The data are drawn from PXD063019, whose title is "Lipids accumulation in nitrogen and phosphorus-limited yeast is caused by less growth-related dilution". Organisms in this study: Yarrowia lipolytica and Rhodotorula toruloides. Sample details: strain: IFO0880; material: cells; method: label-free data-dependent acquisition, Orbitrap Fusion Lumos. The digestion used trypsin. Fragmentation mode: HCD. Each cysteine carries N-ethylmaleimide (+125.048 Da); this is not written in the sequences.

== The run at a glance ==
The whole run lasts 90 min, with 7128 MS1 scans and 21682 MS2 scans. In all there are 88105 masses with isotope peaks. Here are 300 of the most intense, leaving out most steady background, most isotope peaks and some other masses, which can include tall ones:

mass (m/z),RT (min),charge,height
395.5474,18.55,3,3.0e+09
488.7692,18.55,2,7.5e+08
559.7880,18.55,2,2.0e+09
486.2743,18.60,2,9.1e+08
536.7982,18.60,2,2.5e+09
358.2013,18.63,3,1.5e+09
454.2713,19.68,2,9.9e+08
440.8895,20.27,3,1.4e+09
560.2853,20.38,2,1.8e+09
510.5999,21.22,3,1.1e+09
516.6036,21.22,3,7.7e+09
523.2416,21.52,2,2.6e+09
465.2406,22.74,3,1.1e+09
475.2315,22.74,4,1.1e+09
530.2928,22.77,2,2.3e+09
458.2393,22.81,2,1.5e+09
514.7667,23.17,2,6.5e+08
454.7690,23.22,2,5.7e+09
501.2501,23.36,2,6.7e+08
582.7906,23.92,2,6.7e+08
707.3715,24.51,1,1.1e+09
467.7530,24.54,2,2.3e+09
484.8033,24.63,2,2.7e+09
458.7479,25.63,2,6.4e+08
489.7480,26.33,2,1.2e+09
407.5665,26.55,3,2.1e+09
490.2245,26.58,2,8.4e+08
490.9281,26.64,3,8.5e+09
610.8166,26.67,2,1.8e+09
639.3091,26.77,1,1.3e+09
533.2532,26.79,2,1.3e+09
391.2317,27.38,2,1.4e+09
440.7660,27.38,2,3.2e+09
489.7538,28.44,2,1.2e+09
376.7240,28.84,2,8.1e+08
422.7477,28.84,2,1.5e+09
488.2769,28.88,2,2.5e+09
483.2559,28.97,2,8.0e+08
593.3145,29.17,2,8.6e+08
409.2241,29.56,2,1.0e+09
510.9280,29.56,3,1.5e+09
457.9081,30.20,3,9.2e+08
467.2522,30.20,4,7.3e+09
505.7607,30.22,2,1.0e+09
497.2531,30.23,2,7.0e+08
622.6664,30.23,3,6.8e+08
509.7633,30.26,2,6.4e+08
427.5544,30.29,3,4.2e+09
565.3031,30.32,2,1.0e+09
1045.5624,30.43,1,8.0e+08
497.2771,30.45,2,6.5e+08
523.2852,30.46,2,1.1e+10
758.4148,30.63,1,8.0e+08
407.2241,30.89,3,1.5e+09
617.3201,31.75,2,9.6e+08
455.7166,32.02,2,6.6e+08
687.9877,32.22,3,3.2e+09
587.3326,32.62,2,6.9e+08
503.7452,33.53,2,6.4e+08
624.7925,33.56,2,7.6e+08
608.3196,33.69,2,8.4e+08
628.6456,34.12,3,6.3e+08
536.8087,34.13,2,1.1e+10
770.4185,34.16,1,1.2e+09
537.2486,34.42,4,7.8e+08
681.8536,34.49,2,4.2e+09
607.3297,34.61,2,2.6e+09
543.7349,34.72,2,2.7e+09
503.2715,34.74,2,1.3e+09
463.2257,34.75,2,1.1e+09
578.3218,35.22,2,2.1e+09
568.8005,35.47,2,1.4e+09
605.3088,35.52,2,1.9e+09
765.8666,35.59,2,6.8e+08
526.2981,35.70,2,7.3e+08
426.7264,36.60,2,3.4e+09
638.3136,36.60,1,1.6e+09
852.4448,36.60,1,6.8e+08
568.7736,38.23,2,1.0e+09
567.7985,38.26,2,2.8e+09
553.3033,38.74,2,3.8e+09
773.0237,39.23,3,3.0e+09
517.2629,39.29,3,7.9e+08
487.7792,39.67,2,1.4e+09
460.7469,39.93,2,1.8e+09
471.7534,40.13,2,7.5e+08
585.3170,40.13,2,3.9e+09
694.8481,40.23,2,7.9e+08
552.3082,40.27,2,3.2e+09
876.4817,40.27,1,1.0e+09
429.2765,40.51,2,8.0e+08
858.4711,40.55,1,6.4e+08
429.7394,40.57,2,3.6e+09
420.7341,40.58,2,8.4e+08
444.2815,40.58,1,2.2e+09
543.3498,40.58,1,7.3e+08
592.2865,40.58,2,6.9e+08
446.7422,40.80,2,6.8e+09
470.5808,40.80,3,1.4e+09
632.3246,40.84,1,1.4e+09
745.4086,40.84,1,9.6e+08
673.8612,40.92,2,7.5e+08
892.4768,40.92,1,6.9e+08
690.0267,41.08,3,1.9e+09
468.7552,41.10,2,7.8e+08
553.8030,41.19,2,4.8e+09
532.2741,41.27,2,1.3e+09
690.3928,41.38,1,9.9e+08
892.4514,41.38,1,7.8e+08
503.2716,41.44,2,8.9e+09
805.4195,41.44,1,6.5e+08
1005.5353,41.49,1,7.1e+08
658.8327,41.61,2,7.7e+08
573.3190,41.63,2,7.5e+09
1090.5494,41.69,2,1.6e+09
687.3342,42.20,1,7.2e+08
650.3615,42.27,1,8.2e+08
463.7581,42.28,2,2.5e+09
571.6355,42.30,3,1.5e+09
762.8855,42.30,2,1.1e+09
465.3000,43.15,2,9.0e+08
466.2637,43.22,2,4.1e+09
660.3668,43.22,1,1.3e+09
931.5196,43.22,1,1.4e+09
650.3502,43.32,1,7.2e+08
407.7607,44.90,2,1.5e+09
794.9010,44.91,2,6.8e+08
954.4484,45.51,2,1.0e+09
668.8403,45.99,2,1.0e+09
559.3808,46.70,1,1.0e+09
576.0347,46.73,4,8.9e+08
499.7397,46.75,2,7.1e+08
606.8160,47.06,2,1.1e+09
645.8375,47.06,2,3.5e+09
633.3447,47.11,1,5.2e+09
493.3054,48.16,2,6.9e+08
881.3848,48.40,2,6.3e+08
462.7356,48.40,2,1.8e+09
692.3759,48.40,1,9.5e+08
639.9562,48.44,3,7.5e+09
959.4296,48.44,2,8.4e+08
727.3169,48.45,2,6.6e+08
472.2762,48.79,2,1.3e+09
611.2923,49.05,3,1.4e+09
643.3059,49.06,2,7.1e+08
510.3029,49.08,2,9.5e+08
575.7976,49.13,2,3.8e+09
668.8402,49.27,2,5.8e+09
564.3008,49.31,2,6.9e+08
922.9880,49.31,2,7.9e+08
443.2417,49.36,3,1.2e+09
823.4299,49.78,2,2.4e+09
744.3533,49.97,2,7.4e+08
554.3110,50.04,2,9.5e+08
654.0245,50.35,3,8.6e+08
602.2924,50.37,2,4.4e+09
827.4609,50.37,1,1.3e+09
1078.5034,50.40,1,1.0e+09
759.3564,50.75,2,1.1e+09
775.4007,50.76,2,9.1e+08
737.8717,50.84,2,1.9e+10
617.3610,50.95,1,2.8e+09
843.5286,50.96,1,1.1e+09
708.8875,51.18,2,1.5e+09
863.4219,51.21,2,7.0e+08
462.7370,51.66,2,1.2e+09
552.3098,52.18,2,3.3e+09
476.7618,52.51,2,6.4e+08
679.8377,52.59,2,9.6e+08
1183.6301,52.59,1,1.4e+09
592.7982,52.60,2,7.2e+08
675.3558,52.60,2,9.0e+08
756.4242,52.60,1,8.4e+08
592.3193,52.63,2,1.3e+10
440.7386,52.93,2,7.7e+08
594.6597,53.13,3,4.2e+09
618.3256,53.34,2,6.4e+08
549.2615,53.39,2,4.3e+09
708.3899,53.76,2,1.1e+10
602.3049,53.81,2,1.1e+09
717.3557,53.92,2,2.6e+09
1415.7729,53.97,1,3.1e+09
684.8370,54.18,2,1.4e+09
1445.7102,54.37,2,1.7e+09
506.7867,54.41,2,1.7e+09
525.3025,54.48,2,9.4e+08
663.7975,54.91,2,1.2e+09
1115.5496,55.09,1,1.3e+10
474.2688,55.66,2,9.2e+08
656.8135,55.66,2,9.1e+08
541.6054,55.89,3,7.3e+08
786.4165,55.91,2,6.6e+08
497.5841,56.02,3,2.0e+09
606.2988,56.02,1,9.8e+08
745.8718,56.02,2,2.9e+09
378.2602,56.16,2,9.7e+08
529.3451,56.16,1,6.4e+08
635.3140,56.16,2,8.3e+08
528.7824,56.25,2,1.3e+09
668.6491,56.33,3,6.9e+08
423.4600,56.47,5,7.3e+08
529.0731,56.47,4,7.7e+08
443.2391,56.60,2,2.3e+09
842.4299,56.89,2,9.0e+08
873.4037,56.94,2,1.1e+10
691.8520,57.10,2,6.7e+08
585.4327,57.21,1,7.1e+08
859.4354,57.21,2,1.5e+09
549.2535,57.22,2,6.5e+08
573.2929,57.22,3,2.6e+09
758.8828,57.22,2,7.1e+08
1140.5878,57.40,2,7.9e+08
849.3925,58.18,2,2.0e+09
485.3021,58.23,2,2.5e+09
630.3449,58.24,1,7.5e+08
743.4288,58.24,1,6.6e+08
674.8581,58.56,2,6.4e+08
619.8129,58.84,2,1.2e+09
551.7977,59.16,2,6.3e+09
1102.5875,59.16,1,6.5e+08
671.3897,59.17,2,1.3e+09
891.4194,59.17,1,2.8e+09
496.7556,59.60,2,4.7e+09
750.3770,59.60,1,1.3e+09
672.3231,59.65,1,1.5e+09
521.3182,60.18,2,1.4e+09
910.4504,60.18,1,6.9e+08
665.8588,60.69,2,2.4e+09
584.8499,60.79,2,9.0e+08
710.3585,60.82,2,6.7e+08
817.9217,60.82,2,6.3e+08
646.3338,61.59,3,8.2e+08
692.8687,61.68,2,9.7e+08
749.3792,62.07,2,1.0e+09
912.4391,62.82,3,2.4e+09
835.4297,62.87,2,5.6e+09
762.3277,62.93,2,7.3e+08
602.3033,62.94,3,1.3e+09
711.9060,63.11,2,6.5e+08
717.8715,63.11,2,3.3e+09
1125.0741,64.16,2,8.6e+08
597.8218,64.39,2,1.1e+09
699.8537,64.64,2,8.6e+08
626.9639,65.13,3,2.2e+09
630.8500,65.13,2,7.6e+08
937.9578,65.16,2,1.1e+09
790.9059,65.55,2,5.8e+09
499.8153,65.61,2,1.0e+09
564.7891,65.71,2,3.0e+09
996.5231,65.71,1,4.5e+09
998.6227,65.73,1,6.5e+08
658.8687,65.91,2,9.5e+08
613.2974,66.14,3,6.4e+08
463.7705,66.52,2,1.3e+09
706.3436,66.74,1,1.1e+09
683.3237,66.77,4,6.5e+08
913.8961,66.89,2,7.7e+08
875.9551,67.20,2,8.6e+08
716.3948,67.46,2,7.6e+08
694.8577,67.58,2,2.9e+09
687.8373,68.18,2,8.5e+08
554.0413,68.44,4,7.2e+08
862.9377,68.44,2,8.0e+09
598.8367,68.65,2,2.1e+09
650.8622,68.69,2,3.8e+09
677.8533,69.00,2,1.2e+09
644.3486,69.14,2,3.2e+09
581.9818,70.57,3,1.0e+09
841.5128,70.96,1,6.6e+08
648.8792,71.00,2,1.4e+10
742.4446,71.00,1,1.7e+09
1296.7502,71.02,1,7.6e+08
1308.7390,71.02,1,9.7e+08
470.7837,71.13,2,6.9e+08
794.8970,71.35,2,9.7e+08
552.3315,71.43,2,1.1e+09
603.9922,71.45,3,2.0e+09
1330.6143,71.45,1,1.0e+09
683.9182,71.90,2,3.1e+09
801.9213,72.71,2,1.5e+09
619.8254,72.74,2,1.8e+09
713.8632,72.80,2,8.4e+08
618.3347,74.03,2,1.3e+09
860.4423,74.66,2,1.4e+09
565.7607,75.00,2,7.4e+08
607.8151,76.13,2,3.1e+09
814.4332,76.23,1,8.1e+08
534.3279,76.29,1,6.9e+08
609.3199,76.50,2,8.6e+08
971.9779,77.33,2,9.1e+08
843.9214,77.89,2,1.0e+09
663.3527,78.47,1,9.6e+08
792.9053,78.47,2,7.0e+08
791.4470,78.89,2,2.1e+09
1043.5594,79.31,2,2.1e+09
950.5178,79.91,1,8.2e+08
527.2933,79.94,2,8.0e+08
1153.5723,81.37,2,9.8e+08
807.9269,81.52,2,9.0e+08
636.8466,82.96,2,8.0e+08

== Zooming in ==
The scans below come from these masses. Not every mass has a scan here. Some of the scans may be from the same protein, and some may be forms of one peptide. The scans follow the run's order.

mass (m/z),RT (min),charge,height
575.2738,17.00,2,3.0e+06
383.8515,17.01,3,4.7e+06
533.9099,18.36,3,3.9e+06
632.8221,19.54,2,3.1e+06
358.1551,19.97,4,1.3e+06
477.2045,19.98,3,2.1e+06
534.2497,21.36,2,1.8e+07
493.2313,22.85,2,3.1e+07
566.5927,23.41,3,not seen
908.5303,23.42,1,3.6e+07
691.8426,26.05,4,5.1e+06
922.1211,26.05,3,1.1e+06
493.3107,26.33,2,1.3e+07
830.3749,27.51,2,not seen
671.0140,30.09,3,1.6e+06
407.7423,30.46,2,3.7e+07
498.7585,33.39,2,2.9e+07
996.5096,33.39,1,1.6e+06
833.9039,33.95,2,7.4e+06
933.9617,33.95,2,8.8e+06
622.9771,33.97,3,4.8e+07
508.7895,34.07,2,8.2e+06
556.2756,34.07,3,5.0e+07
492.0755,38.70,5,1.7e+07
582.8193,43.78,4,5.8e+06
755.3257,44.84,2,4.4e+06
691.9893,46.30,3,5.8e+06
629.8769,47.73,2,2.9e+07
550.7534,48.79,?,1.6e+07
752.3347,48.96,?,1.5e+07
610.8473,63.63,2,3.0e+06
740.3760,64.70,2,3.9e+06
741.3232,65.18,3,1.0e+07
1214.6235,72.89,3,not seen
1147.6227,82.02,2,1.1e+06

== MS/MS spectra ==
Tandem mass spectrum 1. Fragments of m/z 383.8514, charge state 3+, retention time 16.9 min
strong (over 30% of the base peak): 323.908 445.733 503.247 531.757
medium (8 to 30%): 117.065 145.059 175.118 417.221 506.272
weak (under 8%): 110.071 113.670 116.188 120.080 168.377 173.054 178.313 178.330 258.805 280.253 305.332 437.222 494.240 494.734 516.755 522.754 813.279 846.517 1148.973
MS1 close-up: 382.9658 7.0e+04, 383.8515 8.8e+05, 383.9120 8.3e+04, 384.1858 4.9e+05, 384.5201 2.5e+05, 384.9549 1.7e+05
Assigned peaks: y1+ +R 175.118, y4+ +PSF 506.272, y7++ +GNR 417.221, y8++ +G 445.733, y9++ +D 503.247, y10++ +G 531.757, b2+ +SG 145.059, y8-NH3++ 437.222, y9-H2O++ 494.240, y9-NH3++ 494.734, y10-H2O++ 522.754, a2+ 117.065, internal GD 173.054, imm(F) 120.080
Call: SGDGGNRPSFR (0.95)
From: BY PROTMAP: gi|472586101|gb|EMS23643.1| Mpe1-like protein [Rhodosporidium toruloides NP11] gi|647395494|emb|CDR36949.1| RHTO0S02e08944g1_1 [Rhodosporidium toruloides] (FGENESH: predicted gene_1.179, A0A0K3C655)

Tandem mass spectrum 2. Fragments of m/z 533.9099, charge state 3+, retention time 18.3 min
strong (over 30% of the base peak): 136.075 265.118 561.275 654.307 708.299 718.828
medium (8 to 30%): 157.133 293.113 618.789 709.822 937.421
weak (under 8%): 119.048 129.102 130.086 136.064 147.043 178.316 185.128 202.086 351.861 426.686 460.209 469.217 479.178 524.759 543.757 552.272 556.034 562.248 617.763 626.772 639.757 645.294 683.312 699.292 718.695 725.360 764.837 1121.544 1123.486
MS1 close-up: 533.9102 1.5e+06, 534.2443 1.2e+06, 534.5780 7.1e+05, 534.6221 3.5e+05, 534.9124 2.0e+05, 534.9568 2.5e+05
Assigned peaks: none made
Call: unassigned

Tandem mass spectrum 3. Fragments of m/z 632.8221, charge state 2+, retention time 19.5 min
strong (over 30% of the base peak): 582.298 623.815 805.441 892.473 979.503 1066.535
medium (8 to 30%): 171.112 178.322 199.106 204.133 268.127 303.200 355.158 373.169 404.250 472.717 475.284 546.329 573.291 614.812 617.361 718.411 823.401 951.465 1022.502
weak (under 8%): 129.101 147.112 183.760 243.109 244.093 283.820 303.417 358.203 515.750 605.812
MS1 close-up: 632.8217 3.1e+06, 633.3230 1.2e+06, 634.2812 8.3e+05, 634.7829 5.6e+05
Assigned peaks: y1+ +K 147.112, y2+ +G 204.133, y3+ +V 303.200, y4+ +T 404.250, y5+ +A 475.284, y6+ +A 546.329, y7+ +A 617.361, y8+ +T 718.411, y9+ +S 805.441, y10+ +S 892.473, y11+ +S 979.503, y12+ +S 1066.535, y13++ +P 582.298, b2+ +TP 199.106, b4+ +SS 373.169, y1-H2O+ 129.101, y13-H2O++ 573.291, b3-H2O+ 268.127, b4-H2O+ 355.158, a2+ 171.112, precursor-H2O++ 623.815
Call: TPSSSSTAAATVGK (0.99)
From: a variant or close relative of FGENESH: predicted gene_4.215 protein (FGENESH: predicted gene_4.215, A0A0K3CCD9)

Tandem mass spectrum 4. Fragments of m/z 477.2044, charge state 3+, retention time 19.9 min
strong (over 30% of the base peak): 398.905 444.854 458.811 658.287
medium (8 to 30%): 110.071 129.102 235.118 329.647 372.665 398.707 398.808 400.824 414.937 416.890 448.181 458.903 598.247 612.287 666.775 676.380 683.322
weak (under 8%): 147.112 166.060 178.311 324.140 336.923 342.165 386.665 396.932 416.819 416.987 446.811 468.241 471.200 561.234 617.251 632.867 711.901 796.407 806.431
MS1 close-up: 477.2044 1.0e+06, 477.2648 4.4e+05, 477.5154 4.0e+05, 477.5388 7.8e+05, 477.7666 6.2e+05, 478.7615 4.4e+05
Assigned peaks: y1+ +K 147.112, y4+ +GCE 561.234, y5+ +P 658.287, y5++ 329.647, y9++ 598.247, y10++ +H 666.775, y10+++ 444.854, b2+ +PH 235.118, b6++ 386.665, y1-H2O+ 129.102, b5-H2O+ 617.251, precursor-H2O+++ 471.200, imm(H) 110.071
Call: PHACTHPGCEK (0.99)
From: BY PROTMAP: gi|342319048|gb|EGU11000.1| putative DNA-binding protein cre-1 [Rhodotorula glutinis ATCC 204091] (FGENESH: predicted gene_14.38, A0A0K3CPK2)

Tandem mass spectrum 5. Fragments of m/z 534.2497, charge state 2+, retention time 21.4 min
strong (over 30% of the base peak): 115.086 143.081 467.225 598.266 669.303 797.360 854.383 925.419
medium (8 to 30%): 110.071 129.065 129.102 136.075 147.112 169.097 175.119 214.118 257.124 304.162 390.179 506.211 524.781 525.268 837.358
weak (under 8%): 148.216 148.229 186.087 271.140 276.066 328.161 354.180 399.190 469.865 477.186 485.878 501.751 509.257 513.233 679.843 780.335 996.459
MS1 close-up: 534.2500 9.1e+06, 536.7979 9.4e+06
Assigned peaks: y1+ +R 175.119, y2+ +E 304.162, y3+ +Y 467.225, y4+ +M 598.266, y5+ +A 669.303, y6+ +Q 797.360, y7+ +G 854.383, y8+ +A 925.419, y9+ +A 996.459, b2+ +AA 143.081, b3+ +A 214.118, b4+ +G 271.140, y6-NH3+ 780.335, y6-H2O++ 390.179, y7-NH3+ 837.358, a2+ 115.086, internal AG 129.065, internal GQ 186.087, internal AGQ 257.124, internal AAGQ 328.161, imm(Y) 136.075
Call: AAAGQAMYER (0.99)
From: DNA helicase (AAT19DRAFT_9904, A0A2T0A1A7)

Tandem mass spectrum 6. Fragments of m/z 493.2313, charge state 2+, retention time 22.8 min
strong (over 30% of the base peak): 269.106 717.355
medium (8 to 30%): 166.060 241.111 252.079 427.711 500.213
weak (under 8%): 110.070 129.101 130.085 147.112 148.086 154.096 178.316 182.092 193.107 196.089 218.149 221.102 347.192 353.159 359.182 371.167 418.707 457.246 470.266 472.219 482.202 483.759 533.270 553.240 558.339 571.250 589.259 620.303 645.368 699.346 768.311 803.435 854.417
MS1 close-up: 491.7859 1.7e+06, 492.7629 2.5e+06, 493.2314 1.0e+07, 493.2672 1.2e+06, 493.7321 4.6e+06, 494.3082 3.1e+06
Assigned peaks: y1+ +K 147.112, y2+ +A 218.149, y3+ +E 347.192, y4+ +W 533.270, y5+ +S 620.303, y6+ +P 717.355, y6++ 359.182, y7+ +H 854.417, y7++ 427.711, b2+ +MH 269.106, b6+ 768.311, y1-H2O+ 129.101, y1-NH3+ 130.085, y6-H2O+ 699.346, y7-H2O++ 418.707, a2+ 241.111, internal PSW-H2O 353.159, internal PSW 371.167, internal PSWE 500.213, internal PSWEA 571.250, imm(H) 110.070
Call: MHPSWEAK (0.99)
From: BY PROTMAP: gi|472584660|gb|EMS22246.1| BUD22 family protein [Rhodosporidium toruloides NP11] gi|647399234|emb|CDR43799.1| RHTO0S08e05886g1_1 [Rhodosporidium toruloides] (FGENESH: predicted gene_5.497, A0A0K3CIN3)

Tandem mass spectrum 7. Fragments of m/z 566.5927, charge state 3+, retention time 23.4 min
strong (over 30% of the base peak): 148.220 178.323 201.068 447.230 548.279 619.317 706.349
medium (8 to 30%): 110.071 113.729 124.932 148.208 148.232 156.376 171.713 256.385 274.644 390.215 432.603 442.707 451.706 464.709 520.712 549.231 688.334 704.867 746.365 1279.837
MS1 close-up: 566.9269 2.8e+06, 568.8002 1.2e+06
Assigned peaks: y4+ 447.230, y5+ +T 548.279, y5++ 274.644, y6+ +A 619.317, y7+ +S 706.349, y7-H2O+ 688.334, b8-H2O+ 746.365, imm(H) 110.071
Call: QLHGGPSSCSATGTNR (0.90)
From: Protease 1 (P15636, Achromobacter lyticus), a common contaminant

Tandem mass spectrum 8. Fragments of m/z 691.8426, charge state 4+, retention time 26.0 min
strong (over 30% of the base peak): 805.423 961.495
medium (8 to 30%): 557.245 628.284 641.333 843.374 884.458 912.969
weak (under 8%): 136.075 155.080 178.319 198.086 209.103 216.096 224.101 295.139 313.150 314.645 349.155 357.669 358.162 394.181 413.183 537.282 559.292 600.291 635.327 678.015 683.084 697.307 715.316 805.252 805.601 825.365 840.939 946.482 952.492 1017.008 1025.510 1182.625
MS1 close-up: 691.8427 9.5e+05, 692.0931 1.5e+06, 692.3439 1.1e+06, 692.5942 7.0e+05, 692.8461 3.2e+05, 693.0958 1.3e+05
Assigned peaks: y4+ 559.292, y11+ 1182.625, y15++ 805.423, y15+++ 537.282, y16++ +A 840.939, y17++ +S 884.458, y18++ +G 912.969, y19++ +P 961.495, y19+++ 641.333, b2+ +HA 209.103, b5+ +AGG 394.181, b6+ +Y 557.245, b7+ +A 628.284, b7++ 314.645, b8+ +S 715.316, b8++ 358.162, b9+ +Q 843.374, y19-H2O++ 952.492, y20-NH3++ 1017.008, b8-H2O+ 697.307, b8-H2O++ 349.155, b9-H2O+ 825.365, b9-H2O++ 413.183, a7+ 600.291, internal PG 155.080, internal SQ-H2O 198.086, internal SQ 216.096, internal SQP-H2O 295.139, internal SQP 313.150, imm(Y) 136.075
Call: HAAGGYASQPGSAPSSRPTSPAAVQQQR (0.90)
From: BY PROTMAP: gi|342319048|gb|EGU11000.1| putative DNA-binding protein cre-1 [Rhodotorula glutinis ATCC 204091] (FGENESH: predicted gene_14.38, A0A0K3CPK2)

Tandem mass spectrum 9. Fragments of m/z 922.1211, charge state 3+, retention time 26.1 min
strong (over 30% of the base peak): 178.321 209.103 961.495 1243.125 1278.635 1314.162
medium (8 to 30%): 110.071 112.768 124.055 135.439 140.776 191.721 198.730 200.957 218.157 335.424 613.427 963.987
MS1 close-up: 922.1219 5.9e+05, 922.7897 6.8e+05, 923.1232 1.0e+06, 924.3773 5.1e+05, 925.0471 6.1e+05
Assigned peaks: y19++ 961.495, y25++ 1243.125, y26++ +A 1278.635, y27++ +A 1314.162, b2+ +HA 209.103, imm(H) 110.071
Call: HAAGGYASQPGSAPSSRPTSPAAVQQQR (0.60)
From: BY PROTMAP: gi|342319048|gb|EGU11000.1| putative DNA-binding protein cre-1 [Rhodotorula glutinis ATCC 204091] (FGENESH: predicted gene_14.38, A0A0K3CPK2), if the peptide is right

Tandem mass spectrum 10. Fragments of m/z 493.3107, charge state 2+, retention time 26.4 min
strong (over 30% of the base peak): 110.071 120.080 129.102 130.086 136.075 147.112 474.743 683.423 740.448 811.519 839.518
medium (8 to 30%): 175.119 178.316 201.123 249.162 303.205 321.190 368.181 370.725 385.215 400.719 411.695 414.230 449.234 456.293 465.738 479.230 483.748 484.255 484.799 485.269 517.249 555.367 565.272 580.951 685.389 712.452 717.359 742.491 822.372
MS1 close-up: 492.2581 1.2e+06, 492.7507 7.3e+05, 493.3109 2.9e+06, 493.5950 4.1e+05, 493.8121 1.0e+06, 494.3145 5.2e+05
Assigned peaks: y1+ +K 147.112, y3+ +GV 303.205, y7+ 742.491, b4+ 456.293, b5+ +V 555.367, b6+ +Q 683.423, b7+ +G 740.448, b7++ 370.725, b8+ +V 839.518, y1-H2O+ 129.102, y1-NH3+ 130.086, y4-NH3+ 414.230, a7+ 712.452, a8+ 811.519, precursor-NH3++ 484.799
Call: SRLVVQGVK (0.85)
From: FGENESH: predicted gene_4.215 protein (FGENESH: predicted gene_4.215, A0A0K3CCD9)

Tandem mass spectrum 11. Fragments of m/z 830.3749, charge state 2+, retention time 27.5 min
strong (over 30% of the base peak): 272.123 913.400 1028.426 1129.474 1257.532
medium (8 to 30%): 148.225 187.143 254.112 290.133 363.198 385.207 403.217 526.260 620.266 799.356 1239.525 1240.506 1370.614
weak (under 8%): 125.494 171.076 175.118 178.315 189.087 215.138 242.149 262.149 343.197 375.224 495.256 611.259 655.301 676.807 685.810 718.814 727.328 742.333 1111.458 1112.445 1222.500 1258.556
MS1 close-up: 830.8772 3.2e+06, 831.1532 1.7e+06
Assigned peaks: y1+ +R 175.118, y2+ +S 262.149, y3+ +T 363.198, y4+ +Y 526.260, y5+ +E 655.301, y6+ +S 742.333, y7+ +G 799.356, y8+ +N 913.400, y9+ +D 1028.426, y10+ +T 1129.474, y11+ +Q 1257.532, y12+ +L 1370.614, y12++ 685.810, b2+ +ST 189.087, b3+ +T 290.133, b4+ +L 403.217, y10-H2O+ 1111.458, y10-NH3+ 1112.445, y11-H2O+ 1239.525, y11-NH3+ 1240.506, y11-H2O++ 620.266, y12-H2O++ 676.807, y13-H2O++ 727.328, b2-H2O+ 171.076, b3-H2O+ 272.123, b4-H2O+ 385.207, a4+ 375.224, internal TL-CO 187.143, internal TL 215.138, internal LQ 242.149, internal TLQ 343.197
Call: STTLQTDNGSEYTSR (0.99)
From: FGENESH: predicted gene_4.215 protein (FGENESH: predicted gene_4.215, A0A0K3CCD9)

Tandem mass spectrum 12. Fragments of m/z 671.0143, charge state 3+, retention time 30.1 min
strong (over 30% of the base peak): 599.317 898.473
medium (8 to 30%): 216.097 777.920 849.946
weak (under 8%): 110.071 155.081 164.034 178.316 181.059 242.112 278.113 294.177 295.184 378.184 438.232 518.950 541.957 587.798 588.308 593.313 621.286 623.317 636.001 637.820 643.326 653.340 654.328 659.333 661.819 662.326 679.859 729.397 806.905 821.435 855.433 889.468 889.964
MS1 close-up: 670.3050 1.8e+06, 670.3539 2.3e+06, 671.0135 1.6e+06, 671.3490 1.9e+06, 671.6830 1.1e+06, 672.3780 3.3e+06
Assigned peaks: y6+ 588.308, y12++ 587.798, y13++ +A 623.317, y14++ +L 679.859, y15++ +V 729.397, y16++ +P 777.920, y17++ +S 821.435, y18++ +G 849.946, y19++ +P 898.473, y19+++ 599.317, b2+ +SQ 216.097, y19-H2O++ 889.468, y19-NH3++ 889.964, internal PG 155.081, internal PGS 242.112, internal PGSPV 438.232
Call: SQPGSPVLAAQGSSRPGTASR (0.90)
From: BY PROTMAP: gi|342319048|gb|EGU11000.1| putative DNA-binding protein cre-1 [Rhodotorula glutinis ATCC 204091] (FGENESH: predicted gene_14.38, A0A0K3CPK2)

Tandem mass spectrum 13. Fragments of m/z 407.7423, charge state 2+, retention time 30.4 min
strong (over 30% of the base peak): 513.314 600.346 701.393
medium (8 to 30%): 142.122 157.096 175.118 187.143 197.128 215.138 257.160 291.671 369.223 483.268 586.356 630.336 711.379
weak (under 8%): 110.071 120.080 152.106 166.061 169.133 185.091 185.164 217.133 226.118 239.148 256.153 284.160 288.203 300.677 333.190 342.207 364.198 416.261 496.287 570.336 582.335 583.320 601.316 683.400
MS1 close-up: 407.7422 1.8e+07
Assigned peaks: y1+ +R 175.118, y2+ +L 288.203, y3+ +Q 416.261, y4+ +P 513.314, y4++ 257.160, y5+ +S 600.346, y5++ 300.677, y6+ +T 701.393, b2+ +LT 215.138, y4-NH3+ 496.287, y5-H2O+ 582.335, y5-NH3+ 583.320, y5-H2O++ 291.671, b2-H2O+ 197.128, b3-H2O+ 284.160, a2+ 187.143, internal SP-CO 157.096, internal SP 185.091, internal PQ 226.118
Call: LTSPQLR (0.95)
From: SGT1 protein-domain containing protein (FGENESH: predicted gene_5.151, A0A0K3CDW5)

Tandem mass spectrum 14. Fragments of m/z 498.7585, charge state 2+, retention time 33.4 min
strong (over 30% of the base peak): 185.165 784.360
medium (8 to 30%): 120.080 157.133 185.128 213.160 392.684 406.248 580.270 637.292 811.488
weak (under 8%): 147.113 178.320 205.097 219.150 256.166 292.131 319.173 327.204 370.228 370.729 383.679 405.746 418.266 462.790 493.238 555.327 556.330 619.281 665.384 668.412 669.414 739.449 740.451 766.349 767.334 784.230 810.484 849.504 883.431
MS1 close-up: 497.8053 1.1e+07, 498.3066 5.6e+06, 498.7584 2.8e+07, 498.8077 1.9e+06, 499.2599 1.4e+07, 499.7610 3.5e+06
Assigned peaks: y3+ +GSR 319.173, y5+ +SS 493.238, y6+ +S 580.270, y7+ +G 637.292, y8+ +F 784.360, y8++ 392.684, y9+ +V 883.431, b2+ +LV 213.160, y7-H2O+ 619.281, y8-H2O+ 766.349, y8-NH3+ 767.334, y8-H2O++ 383.679, a2+ 185.165, internal FG 205.097, internal FGS 292.131, imm(F) 120.080
Call: LVFGSSSGSR (0.99)
From: CUE domain-containing protein (AAT19DRAFT_10329, A0A2T0A0F7)
Probable second peptide in the scan: ALAAIHSAIK, charge 2, m/z 497.81; its peaks: y1+ 147.113, b2+ 185.128, b3+ 256.166, b4+ 327.204, y4+ 418.266, y5+ 555.327, y6+ 668.412, y7+ 739.449, y8+ 810.484

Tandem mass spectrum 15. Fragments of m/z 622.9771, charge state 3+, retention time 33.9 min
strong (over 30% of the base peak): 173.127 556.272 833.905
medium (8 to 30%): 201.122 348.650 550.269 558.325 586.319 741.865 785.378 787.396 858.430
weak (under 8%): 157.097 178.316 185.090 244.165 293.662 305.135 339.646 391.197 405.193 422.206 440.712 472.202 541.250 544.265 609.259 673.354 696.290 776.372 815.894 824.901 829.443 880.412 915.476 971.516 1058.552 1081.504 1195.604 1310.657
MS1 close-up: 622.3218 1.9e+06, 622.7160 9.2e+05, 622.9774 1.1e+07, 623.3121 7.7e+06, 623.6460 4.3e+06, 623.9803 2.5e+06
Assigned peaks: y2+ +PK 244.165, y6+ 586.319, y6++ 293.662, y7+ +S 673.354, y8+ +N 787.396, y9+ +A 858.430, y10+ +L 971.516, y11+ +S 1058.552, y12+ +H 1195.604, y15++ +TAD 741.865, y16++ +S 785.378, y17++ +P 833.905, y17+++ 556.272, b2+ +SL 201.122, b8++ 405.193, y3-H2O++ 157.097, y16-H2O++ 776.372, y17-H2O++ 824.901, a2+ 173.127, internal PS 185.090, internal PSTAD 472.202, internal PSTADH 609.259
Call: SLPSTADHSLANSPASSPK (0.99)
From: BY PROTMAP: gi|342319048|gb|EGU11000.1| putative DNA-binding protein cre-1 [Rhodotorula glutinis ATCC 204091] (FGENESH: predicted gene_14.38, A0A0K3CPK2)

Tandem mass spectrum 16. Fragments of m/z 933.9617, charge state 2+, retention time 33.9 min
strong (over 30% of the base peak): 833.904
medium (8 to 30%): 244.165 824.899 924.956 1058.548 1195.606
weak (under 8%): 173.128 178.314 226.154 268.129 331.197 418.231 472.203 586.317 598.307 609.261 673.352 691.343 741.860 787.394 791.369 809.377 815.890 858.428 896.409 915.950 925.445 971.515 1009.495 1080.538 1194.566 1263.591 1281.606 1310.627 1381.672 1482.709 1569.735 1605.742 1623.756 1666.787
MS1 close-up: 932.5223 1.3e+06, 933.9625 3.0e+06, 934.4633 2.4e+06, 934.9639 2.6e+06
Same neutral mass as scan 15, in a different charge state and at about the same time. The peaks in common include scan 15's y7+, y8+, y9+, y10+, y11+, y12+, y15++ and y17++.
Assigned peaks: y2+ +PK 244.165, y3+ +S 331.197, y4+ +S 418.231, y6+ +PA 586.317, y7+ +S 673.352, y8+ +N 787.394, y9+ +A 858.428, y10+ +L 971.515, y11+ +S 1058.548, y12+ +H 1195.606, y12++ 598.307, y13+ +D 1310.627, y14+ +A 1381.672, y14++ 691.343, y15+ +T 1482.709, y15++ 741.860, y16+ +S 1569.735, y17+ +P 1666.787, y17++ 833.904, b8+ 809.377, b9+ +S 896.409, b10+ +L 1009.495, b11+ +A 1080.538, b12+ +N 1194.566, b13+ +S 1281.606, b17+ 1623.756, y2-H2O+ 226.154, y17-H2O++ 824.899, b8-H2O+ 791.369, b13-H2O+ 1263.591, b17-H2O+ 1605.742, a2+ 173.128, precursor-H2O++ 924.956, precursor-NH3++ 925.445, internal PSTAD 472.203, internal PSTADH 609.261
Call: SLPSTADHSLANSPASSPK (0.99)
From: BY PROTMAP: gi|342319048|gb|EGU11000.1| putative DNA-binding protein cre-1 [Rhodotorula glutinis ATCC 204091] (FGENESH: predicted gene_14.38, A0A0K3CPK2)

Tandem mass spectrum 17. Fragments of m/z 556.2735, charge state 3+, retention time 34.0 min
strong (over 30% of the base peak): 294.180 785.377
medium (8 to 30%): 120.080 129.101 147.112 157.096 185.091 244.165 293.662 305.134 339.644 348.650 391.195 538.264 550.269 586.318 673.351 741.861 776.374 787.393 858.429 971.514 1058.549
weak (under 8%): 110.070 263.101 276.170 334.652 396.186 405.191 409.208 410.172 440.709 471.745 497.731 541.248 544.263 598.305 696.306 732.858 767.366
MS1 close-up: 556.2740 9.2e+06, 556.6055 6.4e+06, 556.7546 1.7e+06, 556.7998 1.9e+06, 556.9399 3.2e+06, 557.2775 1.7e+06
Compared with scan 16, this peptide measures about 200.11 Da lighter. Shared peaks include that scan's y6+, y7+, y8+, y9+, y10+, y11+, y12++ and y15++.
Assigned peaks: y1+ +K 147.112, y2+ +P 244.165, y6+ 586.318, y6++ 293.662, y7+ +S 673.351, y8+ +N 787.393, y9+ +A 858.429, y10+ +L 971.514, y11+ +S 1058.549, y12++ +H 598.305, y15++ +TAD 741.861, y16++ +S 785.377, b2+ +PS 185.091, b6++ 305.134, b7++ +S 348.650, b8++ +L 405.191, b9++ +A 440.709, b10++ +N 497.731, b11++ +S 541.248, y1-H2O+ 129.101, y15-H2O++ 732.858, y16-H2O++ 776.374, b7-H2O++ 339.644, b8-H2O++ 396.186, a2+ 157.096, precursor-H2O+++ 550.269, imm(H) 110.070
Call: PSTADHSLANSPASSPK (0.99)
From: BY PROTMAP: gi|342319048|gb|EGU11000.1| putative DNA-binding protein cre-1 [Rhodotorula glutinis ATCC 204091] (FGENESH: predicted gene_14.38, A0A0K3CPK2)

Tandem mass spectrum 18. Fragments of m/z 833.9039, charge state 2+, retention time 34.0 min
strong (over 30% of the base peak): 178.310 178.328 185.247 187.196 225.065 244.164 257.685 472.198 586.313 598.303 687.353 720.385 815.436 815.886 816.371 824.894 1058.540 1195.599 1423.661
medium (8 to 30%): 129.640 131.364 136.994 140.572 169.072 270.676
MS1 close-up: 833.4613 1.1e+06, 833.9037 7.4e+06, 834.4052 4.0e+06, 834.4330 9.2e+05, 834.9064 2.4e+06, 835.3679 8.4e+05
The same neutral mass as scan 17, at another charge and at about the same time. Recurring here: scan 17's y2+, y6+, y11+ and y12++.
Assigned peaks: y2+ +PK 244.164, y6+ 586.313, y11+ 1058.540, y12+ +H 1195.599, y12++ 598.303, b5+ 472.198, precursor-H2O++ 824.894
Call: PSTADHSLANSPASSPK (0.90)
From: BY PROTMAP: gi|342319048|gb|EGU11000.1| putative DNA-binding protein cre-1 [Rhodotorula glutinis ATCC 204091] (FGENESH: predicted gene_14.38, A0A0K3CPK2)

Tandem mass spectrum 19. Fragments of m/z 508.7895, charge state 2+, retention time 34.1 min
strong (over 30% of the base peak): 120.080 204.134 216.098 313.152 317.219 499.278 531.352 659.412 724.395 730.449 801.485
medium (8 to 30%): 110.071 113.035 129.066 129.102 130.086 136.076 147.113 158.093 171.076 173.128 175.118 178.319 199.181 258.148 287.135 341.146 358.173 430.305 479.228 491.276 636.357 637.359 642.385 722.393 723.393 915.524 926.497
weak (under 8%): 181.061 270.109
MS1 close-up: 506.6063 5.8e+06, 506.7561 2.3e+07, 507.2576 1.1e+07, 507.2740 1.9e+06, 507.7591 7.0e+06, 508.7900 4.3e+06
Assigned peaks: y1+ +K 147.113, y2+ +G 204.134, y3+ +I 317.219, y4+ +I 430.305, y5+ +T 531.352, y6+ +Q 659.412, y7+ +A 730.449, y8+ +A 801.485, y9+ +N 915.524, b2+ +TN 216.098, b3+ +A 287.135, b4+ +A 358.173, y1-H2O+ 129.102, y1-NH3+ 130.086, y6-NH3+ 642.385, b3-NH3+ 270.109, b4-NH3+ 341.146
Call: TNAAQTIIGK (0.99)
From: SAC domain-containing protein (FGENESH: predicted gene_9.310, A0A0K3CJI7)

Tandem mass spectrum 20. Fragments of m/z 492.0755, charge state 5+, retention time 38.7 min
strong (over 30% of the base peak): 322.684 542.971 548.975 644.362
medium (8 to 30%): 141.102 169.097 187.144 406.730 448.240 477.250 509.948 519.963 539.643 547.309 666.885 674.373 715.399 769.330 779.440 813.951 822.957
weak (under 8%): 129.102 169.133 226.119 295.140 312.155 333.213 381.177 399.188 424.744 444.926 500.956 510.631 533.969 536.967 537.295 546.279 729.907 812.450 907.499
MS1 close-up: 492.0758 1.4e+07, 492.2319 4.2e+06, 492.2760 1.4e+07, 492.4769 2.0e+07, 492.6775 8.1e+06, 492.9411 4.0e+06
Assigned peaks: y3+ +SVK 333.213, y4+ +D 448.240, y5+ +V 547.309, y6+ +P 644.362, y6++ 322.684, y7+ +A 715.399, y8+ +P 812.450, y8++ 406.730, b8+ 907.499, b12++ 666.885, b12+++ 444.926, b14+++ +PA 500.956, b15++ +G 779.440, b15+++ 519.963, b16++ +S 822.957, b16+++ 548.975, y1-H2O+ 129.102, b16-H2O++ 813.951, internal PA-CO 141.102, internal PA 169.097, internal PAG 226.119, internal PVD 312.155, internal PVDS 399.188
Call: KPRPGEEIKPTVPAGSPAPVDSVK (0.90)
From: BY PROTMAP: gi|472586101|gb|EMS23643.1| Mpe1-like protein [Rhodosporidium toruloides NP11] gi|647395494|emb|CDR36949.1| RHTO0S02e08944g1_1 [Rhodosporidium toruloides] (FGENESH: predicted gene_1.179, A0A0K3C655)

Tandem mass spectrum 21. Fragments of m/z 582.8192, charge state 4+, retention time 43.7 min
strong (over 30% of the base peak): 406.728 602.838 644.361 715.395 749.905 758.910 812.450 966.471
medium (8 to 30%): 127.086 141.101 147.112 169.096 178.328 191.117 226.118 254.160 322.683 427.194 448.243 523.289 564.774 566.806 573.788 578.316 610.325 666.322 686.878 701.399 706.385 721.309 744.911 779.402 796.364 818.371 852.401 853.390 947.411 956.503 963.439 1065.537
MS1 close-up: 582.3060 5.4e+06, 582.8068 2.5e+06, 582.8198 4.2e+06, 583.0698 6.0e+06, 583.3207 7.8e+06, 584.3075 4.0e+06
Against scan 20, this peptide measures about 128.09 Da lighter. Shared peaks include scan 20's y4+, y6+, y6++, y7+, y8+ and y8++. Moved by the same mass, divided by the ion's charge: that scan's b8+ to 779.402 (b7+ here), b12++ to 602.838 (b11++ here), b16++ to 758.910 (b15++ here).
Assigned peaks: y1+ +K 147.112, y4+ +DSV 448.243, y6+ +PV 644.361, y6++ 322.683, y7+ +A 715.395, y8+ +P 812.450, y8++ 406.728, y10+ +GS 956.503, b2+ +PR 254.160, b6+ 666.322, b7+ +I 779.402, b11++ 602.838, b13++ +PA 686.878, b15++ +GS 758.910, b14-H2O++ 706.385, b15-H2O++ 749.905, precursor-H2O++++ 578.316, internal PA-CO 141.101, internal PA 169.096, internal PAG 226.118, internal PTVPAG 523.289
Call: PRPGEEIKPTVPAGSPAPVDSVK (0.90)
From: BY PROTMAP: gi|472586101|gb|EMS23643.1| Mpe1-like protein [Rhodosporidium toruloides NP11] gi|647395494|emb|CDR36949.1| RHTO0S02e08944g1_1 [Rhodosporidium toruloides] (FGENESH: predicted gene_1.179, A0A0K3C655)

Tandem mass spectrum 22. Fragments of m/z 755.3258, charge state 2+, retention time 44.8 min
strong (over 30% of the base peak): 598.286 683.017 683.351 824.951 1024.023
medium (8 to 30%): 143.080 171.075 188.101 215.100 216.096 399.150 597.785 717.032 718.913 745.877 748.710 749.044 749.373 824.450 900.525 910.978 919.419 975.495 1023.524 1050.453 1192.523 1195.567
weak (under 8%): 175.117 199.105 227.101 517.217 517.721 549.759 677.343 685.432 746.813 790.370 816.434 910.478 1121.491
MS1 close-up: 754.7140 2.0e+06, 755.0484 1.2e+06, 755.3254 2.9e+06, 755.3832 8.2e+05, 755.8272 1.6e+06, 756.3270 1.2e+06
Assigned peaks: y1+ +R 175.117, y7+ 790.370, y8+ +E 919.419, y9+ +M 1050.453, y10+ +A 1121.491, y11+ +A 1192.523, y9-NH3++ 517.217, precursor-NH3++ 746.813, y9-NH3++ isotope 517.721
Call: WMAAMETGEEQAR (0.90)
From: BY PROTMAP: gi|472582699|gb|EMS20377.1| DNA repair protein rad5 [Rhodosporidium toruloides NP11] gi|647398979|emb|CDR43343.1| RHTO0S08e00232g1_1 [Rhodosporidium toruloides] (FGENESH: predicted gene_5.262, A0A0K3CI20)

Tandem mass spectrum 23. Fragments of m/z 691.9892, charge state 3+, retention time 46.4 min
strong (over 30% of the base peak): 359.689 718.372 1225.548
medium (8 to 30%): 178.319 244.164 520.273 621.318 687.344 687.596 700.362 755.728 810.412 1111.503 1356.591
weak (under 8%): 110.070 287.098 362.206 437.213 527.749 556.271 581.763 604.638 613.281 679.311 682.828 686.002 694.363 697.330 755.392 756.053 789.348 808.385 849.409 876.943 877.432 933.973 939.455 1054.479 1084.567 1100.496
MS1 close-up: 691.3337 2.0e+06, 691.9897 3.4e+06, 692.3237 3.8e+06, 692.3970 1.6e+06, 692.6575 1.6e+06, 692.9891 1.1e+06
Assigned peaks: y3+ +QSK 362.206, y5+ +GT 520.273, y6+ +T 621.318, y7+ +P 718.372, y7++ 359.689, y8+ +M 849.409, b4+ 437.213, b6+ +PY 697.330, b7+ +I 810.412, b8+ +E 939.455, b9+ +D 1054.479, b9++ 527.749, b10+ +G 1111.503, b11+ +N 1225.548, b11++ 613.281, b12+ +M 1356.591, y7-H2O+ 700.362, b6-H2O+ 679.311, internal DGN 287.098, imm(H) 110.070
Call: ADLHPYIEDGNMPTGTQSK (0.99)
From: BY PROTMAP: gi|472582699|gb|EMS20377.1| DNA repair protein rad5 [Rhodosporidium toruloides NP11] gi|647398979|emb|CDR43343.1| RHTO0S08e00232g1_1 [Rhodosporidium toruloides] (FGENESH: predicted gene_5.262, A0A0K3CI20)

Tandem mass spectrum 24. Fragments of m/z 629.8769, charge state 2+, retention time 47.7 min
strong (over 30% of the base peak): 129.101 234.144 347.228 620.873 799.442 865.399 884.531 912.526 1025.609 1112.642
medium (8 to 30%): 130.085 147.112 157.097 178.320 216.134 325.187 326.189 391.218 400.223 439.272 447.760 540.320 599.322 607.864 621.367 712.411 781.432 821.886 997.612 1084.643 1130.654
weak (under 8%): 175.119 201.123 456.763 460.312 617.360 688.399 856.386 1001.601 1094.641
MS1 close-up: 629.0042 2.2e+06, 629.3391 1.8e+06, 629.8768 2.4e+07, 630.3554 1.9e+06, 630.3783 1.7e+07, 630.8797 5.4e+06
Assigned peaks: y1+ +K 147.112, y2+ +S 234.144, y3+ +L 347.228, y4+ +I 460.312, y9+ 1001.601, b5+ 599.322, b6+ +L 712.411, b7+ +S 799.442, b7++ 400.223, b8+ +I 912.526, b8++ 456.763, b9+ +L 1025.609, b10+ +S 1112.642, y1-H2O+ 129.101, y1-NH3+ 130.085, y2-H2O+ 216.134, b7-H2O+ 781.432, b7-H2O++ 391.218, b8-H2O++ 447.760, b10-H2O+ 1094.641, a8+ 884.531, a9+ 997.612, a10+ 1084.643, precursor-H2O++ 620.873, precursor-NH3++ 621.367, internal LS 201.123
Call: TRLNNLSILSK (0.65) / TRINNLSILSK (0.30)
From: Uncharacterized protein (AAT19DRAFT_13599, A0A2T0AC04)

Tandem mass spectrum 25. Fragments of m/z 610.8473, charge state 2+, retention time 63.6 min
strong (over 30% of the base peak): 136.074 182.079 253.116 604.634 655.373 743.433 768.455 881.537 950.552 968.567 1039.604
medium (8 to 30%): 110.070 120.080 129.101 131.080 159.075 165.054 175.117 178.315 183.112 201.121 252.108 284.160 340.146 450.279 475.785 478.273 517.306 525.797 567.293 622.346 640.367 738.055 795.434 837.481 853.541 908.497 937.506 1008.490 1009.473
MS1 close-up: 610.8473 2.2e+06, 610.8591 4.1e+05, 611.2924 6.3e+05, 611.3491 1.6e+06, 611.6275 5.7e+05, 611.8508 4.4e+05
Assigned peaks: y1+ +Y 182.079, y2+ +A 253.116, y3+ +S 340.146, y9+ 908.497, b7+ 655.373, b8+ +L 768.455, b9+ +I 881.537, b10+ +S 968.567, b11+ +A 1039.604, b6-NH3++ 284.160, b10-H2O+ 950.552, b10-H2O++ 475.785, a9+ 853.541, internal TG-CO 131.080, internal TG 159.075, internal SL-H2O 183.112, internal SL 201.121, imm(Y) 136.074
Call: KPSLTGALISAY (0.99)
From: BY PROTMAP: gi|472586765|gb|EMS24284.1| ABC metal ion transporter, putative [Rhodosporidium toruloides NP11] gi|647398178|emb|CDR41822.1| RHTO0S06e06766g1_1 [Rhodosporidium toruloides] (FGENESH: predicted gene_3.451, A0A0K3C8S5)

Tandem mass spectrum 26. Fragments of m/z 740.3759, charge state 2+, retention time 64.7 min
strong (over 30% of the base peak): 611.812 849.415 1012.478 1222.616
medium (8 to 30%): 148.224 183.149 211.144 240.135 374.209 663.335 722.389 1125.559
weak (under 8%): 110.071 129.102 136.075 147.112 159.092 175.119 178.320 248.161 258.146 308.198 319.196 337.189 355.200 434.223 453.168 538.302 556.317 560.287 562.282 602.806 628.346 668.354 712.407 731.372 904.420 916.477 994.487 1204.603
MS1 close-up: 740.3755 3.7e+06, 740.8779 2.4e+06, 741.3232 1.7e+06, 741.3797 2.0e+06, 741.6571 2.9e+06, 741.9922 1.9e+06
Assigned peaks: y1+ +K 147.112, y2+ +T 248.161, y3+ +A 319.196, y4+ +D 434.223, y5+ +Q 562.282, y6+ +T 663.335, y7+ +W 849.415, y8+ +Y 1012.478, y9+ +L 1125.559, y10+ +P 1222.616, y10++ 611.812, y11++ +I 668.354, b3+ +GSI 258.146, b4+ +P 355.200, y1-H2O+ 129.102, y10-H2O+ 1204.603, y10-H2O++ 602.806, b3-H2O+ 240.135, b4-H2O+ 337.189, precursor-H2O++ 731.372, internal IP-CO 183.149, internal IP 211.144, internal PLY 374.209, internal PLYW 560.287, imm(Y) 136.075, imm(W) 159.092
Call: GSIPLYWTQDATK (0.99)
From: SAC domain-containing protein (FGENESH: predicted gene_9.310, A0A0K3CJI7)

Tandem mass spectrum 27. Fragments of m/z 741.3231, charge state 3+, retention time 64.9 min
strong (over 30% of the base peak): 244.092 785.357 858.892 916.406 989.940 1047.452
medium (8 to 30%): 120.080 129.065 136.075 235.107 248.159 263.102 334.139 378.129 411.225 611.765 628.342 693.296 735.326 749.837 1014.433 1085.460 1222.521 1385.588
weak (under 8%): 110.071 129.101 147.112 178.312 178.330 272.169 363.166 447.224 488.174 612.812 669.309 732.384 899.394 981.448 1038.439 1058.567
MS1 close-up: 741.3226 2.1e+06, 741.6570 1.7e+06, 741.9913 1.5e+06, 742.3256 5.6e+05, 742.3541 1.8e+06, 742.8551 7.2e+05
Assigned peaks: y1+ +K 147.112, y2+ +T 248.159, y3+ +Y 411.225, y5+ +EE 669.309, y7+ +TE 899.394, y8+ +D 1014.433, y9+ +A 1085.460, y10+ +H 1222.521, y10++ 611.765, y11+ +Y 1385.588, y11++ 693.296, y12++ +I 749.837, y13++ +A 785.357, y14++ +F 858.892, y15++ +D 916.406, y16++ +F 989.940, y17++ +D 1047.452, b2+ +GA 129.065, b3+ +D 244.092, b18++ 1038.439, y1-H2O+ 129.101, b5-H2O+ 488.174, precursor-H2O+++ 735.326, internal DF-CO 235.107, internal DF 263.102, internal ADF 334.139, internal DFD 378.129, internal DFAI 447.224, imm(H) 110.071, imm(F) 120.080, imm(Y) 136.075
Call: GADFDFAIYHADTEEEYTK (0.99)
From: BY PROTMAP: gi|472586101|gb|EMS23643.1| Mpe1-like protein [Rhodosporidium toruloides NP11] gi|647395494|emb|CDR36949.1| RHTO0S02e08944g1_1 [Rhodosporidium toruloides] (FGENESH: predicted gene_1.179, A0A0K3C655)

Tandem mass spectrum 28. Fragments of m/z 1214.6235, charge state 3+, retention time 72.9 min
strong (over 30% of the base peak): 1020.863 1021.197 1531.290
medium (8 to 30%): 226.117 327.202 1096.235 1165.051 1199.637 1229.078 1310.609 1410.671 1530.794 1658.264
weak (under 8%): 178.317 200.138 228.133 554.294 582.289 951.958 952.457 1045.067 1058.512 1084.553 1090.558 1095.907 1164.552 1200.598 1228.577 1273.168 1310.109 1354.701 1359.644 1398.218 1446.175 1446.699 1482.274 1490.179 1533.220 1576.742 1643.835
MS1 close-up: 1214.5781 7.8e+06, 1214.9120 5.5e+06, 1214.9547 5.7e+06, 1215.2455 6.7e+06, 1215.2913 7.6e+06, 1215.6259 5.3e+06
Assigned peaks: y21++ 1045.067, y24++ +PPD 1199.637, y25++ +F 1273.168, y26++ +Y 1354.701, y27++ +S 1398.218, y29++ +PA 1482.274, y30++ +P 1530.794, b6+ 582.289, y4-NH3++ 228.133, a6+ 554.294, y30++ isotope 1531.290
Call: EGGLPQPPASYFPPDASTSTPRPATPTPAAPLTPVR (0.60)
From: CUE domain-containing protein (AAT19DRAFT_10329, A0A2T0A0F7), if the peptide is right

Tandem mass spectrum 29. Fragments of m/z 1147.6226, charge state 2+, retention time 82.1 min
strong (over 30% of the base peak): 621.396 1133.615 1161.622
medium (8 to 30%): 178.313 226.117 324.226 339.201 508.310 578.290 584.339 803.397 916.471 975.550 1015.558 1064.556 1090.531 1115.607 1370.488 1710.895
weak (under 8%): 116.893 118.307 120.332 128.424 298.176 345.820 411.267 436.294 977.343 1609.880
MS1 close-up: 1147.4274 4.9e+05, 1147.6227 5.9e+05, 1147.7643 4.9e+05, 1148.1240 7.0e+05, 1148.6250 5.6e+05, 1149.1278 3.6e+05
Assigned peaks: y6+ 584.339, y12+ 1161.622, b3+ +PIS 298.176, b5+ +PL 508.310, b6+ +L 621.396, b9+ +PEQ 975.550, b11+ +SA 1133.615, b17+ 1710.895, b11-H2O+ 1115.607, internal PQ 226.117, internal PLL 324.226, internal PQL 339.201, internal PPPGQT 578.290
Call: PISPLLPEQSAPPPGQTPQLVGA (0.90)
From: Mitochondrial import inner membrane translocase subunit (AAT19DRAFT_13248, A0A061AW40)

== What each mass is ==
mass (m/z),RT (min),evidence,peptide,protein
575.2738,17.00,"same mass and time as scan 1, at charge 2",SGDGGNRPSFR,BY PROTMAP: gi|472586101|gb|EMS23643.1| Mpe1-like protein [Rhodosporidium toruloides NP11] gi|647395494|emb|CDR36949.1| RHTO0S02e08944g1_1 [Rhodosporidium toruloides] (A0A0K3C655)
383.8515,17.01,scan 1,SGDGGNRPSFR,BY PROTMAP: gi|472586101|gb|EMS23643.1| Mpe1-like protein [Rhodosporidium toruloides NP11] gi|647395494|emb|CDR36949.1| RHTO0S02e08944g1_1 [Rhodosporidium toruloides] (A0A0K3C655)
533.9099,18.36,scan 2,unknown,-
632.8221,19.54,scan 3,TPSSSSTAAATVGK,a variant or close relative of FGENESH: predicted gene_4.215 protein (A0A0K3CCD9)
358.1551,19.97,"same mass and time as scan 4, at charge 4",PHACTHPGCEK,BY PROTMAP: gi|342319048|gb|EGU11000.1| putative DNA-binding protein cre-1 [Rhodotorula glutinis ATCC 204091] (A0A0K3CPK2)
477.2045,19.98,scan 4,PHACTHPGCEK,BY PROTMAP: gi|342319048|gb|EGU11000.1| putative DNA-binding protein cre-1 [Rhodotorula glutinis ATCC 204091] (A0A0K3CPK2)
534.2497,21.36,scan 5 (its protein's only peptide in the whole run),AAAGQAMYER,DNA helicase (A0A2T0A1A7) (rests on one peptide)
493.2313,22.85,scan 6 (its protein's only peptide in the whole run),MHPSWEAK,BY PROTMAP: gi|472584660|gb|EMS22246.1| BUD22 family protein [Rhodosporidium toruloides NP11] gi|647399234|emb|CDR43799.1| RHTO0S08e05886g1_1 [Rhodosporidium toruloides] (A0A0K3CIN3) (rests on one peptide)
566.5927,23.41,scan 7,QLHGGPSSCSATGTNR,"Protease 1 (P15636) of Achromobacter lyticus, a contaminant"
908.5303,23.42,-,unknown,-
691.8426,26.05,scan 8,HAAGGYASQPGSAPSSRPTSPAAVQQQR,BY PROTMAP: gi|342319048|gb|EGU11000.1| putative DNA-binding protein cre-1 [Rhodotorula glutinis ATCC 204091] (A0A0K3CPK2)
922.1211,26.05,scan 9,HAAGGYASQPGSAPSSRPTSPAAVQQQR (uncertain),"BY PROTMAP: gi|342319048|gb|EGU11000.1| putative DNA-binding protein cre-1 [Rhodotorula glutinis ATCC 204091] (A0A0K3CPK2), if the peptide is right"
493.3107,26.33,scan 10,SRLVVQGVK,FGENESH: predicted gene_4.215 protein (A0A0K3CCD9)
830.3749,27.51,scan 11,STTLQTDNGSEYTSR,FGENESH: predicted gene_4.215 protein (A0A0K3CCD9)
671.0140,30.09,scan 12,SQPGSPVLAAQGSSRPGTASR,BY PROTMAP: gi|342319048|gb|EGU11000.1| putative DNA-binding protein cre-1 [Rhodotorula glutinis ATCC 204091] (A0A0K3CPK2)
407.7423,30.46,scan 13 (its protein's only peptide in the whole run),LTSPQLR,SGT1 protein-domain containing protein (A0A0K3CDW5) (rests on one peptide)
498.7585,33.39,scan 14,LVFGSSSGSR,CUE domain-containing protein (A0A2T0A0F7)
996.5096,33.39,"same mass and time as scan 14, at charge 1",LVFGSSSGSR,CUE domain-containing protein (A0A2T0A0F7)
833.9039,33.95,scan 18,PSTADHSLANSPASSPK,BY PROTMAP: gi|342319048|gb|EGU11000.1| putative DNA-binding protein cre-1 [Rhodotorula glutinis ATCC 204091] (A0A0K3CPK2)
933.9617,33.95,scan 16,SLPSTADHSLANSPASSPK,BY PROTMAP: gi|342319048|gb|EGU11000.1| putative DNA-binding protein cre-1 [Rhodotorula glutinis ATCC 204091] (A0A0K3CPK2)
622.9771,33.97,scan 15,SLPSTADHSLANSPASSPK,BY PROTMAP: gi|342319048|gb|EGU11000.1| putative DNA-binding protein cre-1 [Rhodotorula glutinis ATCC 204091] (A0A0K3CPK2)
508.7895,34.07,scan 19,TNAAQTIIGK,SAC domain-containing protein (A0A0K3CJI7)
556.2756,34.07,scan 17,PSTADHSLANSPASSPK,BY PROTMAP: gi|342319048|gb|EGU11000.1| putative DNA-binding protein cre-1 [Rhodotorula glutinis ATCC 204091] (A0A0K3CPK2)
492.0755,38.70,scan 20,KPRPGEEIKPTVPAGSPAPVDSVK,BY PROTMAP: gi|472586101|gb|EMS23643.1| Mpe1-like protein [Rhodosporidium toruloides NP11] gi|647395494|emb|CDR36949.1| RHTO0S02e08944g1_1 [Rhodosporidium toruloides] (A0A0K3C655)
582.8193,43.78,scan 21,PRPGEEIKPTVPAGSPAPVDSVK,BY PROTMAP: gi|472586101|gb|EMS23643.1| Mpe1-like protein [Rhodosporidium toruloides NP11] gi|647395494|emb|CDR36949.1| RHTO0S02e08944g1_1 [Rhodosporidium toruloides] (A0A0K3C655)
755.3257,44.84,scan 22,WMAAMETGEEQAR,BY PROTMAP: gi|472582699|gb|EMS20377.1| DNA repair protein rad5 [Rhodosporidium toruloides NP11] gi|647398979|emb|CDR43343.1| RHTO0S08e00232g1_1 [Rhodosporidium toruloides] (A0A0K3CI20)
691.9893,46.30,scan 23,ADLHPYIEDGNMPTGTQSK,BY PROTMAP: gi|472582699|gb|EMS20377.1| DNA repair protein rad5 [Rhodosporidium toruloides NP11] gi|647398979|emb|CDR43343.1| RHTO0S08e00232g1_1 [Rhodosporidium toruloides] (A0A0K3CI20)
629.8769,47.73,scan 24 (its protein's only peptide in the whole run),TRLNNLSILSK (I or L uncertain),Uncharacterized protein (A0A2T0AC04) (rests on one peptide)
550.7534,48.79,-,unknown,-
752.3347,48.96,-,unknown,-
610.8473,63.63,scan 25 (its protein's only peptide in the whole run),KPSLTGALISAY,"BY PROTMAP: gi|472586765|gb|EMS24284.1| ABC metal ion transporter, putative [Rhodosporidium toruloides NP11] gi|647398178|emb|CDR41822.1| RHTO0S06e06766g1_1 [Rhodosporidium toruloides] (A0A0K3C8S5) (rests on one peptide)"
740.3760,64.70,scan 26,GSIPLYWTQDATK,SAC domain-containing protein (A0A0K3CJI7)
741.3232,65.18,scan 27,GADFDFAIYHADTEEEYTK,BY PROTMAP: gi|472586101|gb|EMS23643.1| Mpe1-like protein [Rhodosporidium toruloides NP11] gi|647395494|emb|CDR36949.1| RHTO0S02e08944g1_1 [Rhodosporidium toruloides] (A0A0K3C655)
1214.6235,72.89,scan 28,EGGLPQPPASYFPPDASTSTPRPATPTPAAPLTPVR (uncertain),"CUE domain-containing protein (A0A2T0A0F7), if the peptide is right"
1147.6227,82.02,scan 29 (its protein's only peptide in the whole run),PISPLLPEQSAPPPGQTPQLVGA,Mitochondrial import inner membrane translocase subunit (A0A061AW40) (rests on one peptide)

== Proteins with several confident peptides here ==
- Scans 1, 20, 21 and 27: 4 peptides of BY PROTMAP: gi|472586101|gb|EMS23643.1| Mpe1-like protein [Rhodosporidium toruloides NP11] gi|647395494|emb|CDR36949.1| RHTO0S02e08944g1_1 [Rhodosporidium toruloides] (FGENESH: predicted gene_1.179, A0A0K3C655). These scans cover residues 44-62, 202-212 and 480-503 of its 680 residues.
- Scans 3, 10 and 11: 3 peptides of FGENESH: predicted gene_4.215 protein (FGENESH: predicted gene_4.215, A0A0K3CCD9) or of its close relatives.
- Scans 4, 8, 12, 15, 16, 17 and 18: 5 peptides of BY PROTMAP: gi|342319048|gb|EGU11000.1| putative DNA-binding protein cre-1 [Rhodotorula glutinis ATCC 204091] (FGENESH: predicted gene_14.38, A0A0K3CPK2). These scans cover residues 83-93, 463-481, 647-667 and 682-709 of its 728 residues. Scan 9 may belong here too.
- Scans 19 and 26: 2 peptides of SAC domain-containing protein (FGENESH: predicted gene_9.310, A0A0K3CJI7). These scans cover residues 366-378 and 503-512 of its 1682 residues.
- Scans 22 and 23: 2 peptides of BY PROTMAP: gi|472582699|gb|EMS20377.1| DNA repair protein rad5 [Rhodosporidium toruloides NP11] gi|647398979|emb|CDR43343.1| RHTO0S08e00232g1_1 [Rhodosporidium toruloides] (FGENESH: predicted gene_5.262, A0A0K3CI20). These scans cover residues 255-273 and 337-349 of its 1221 residues.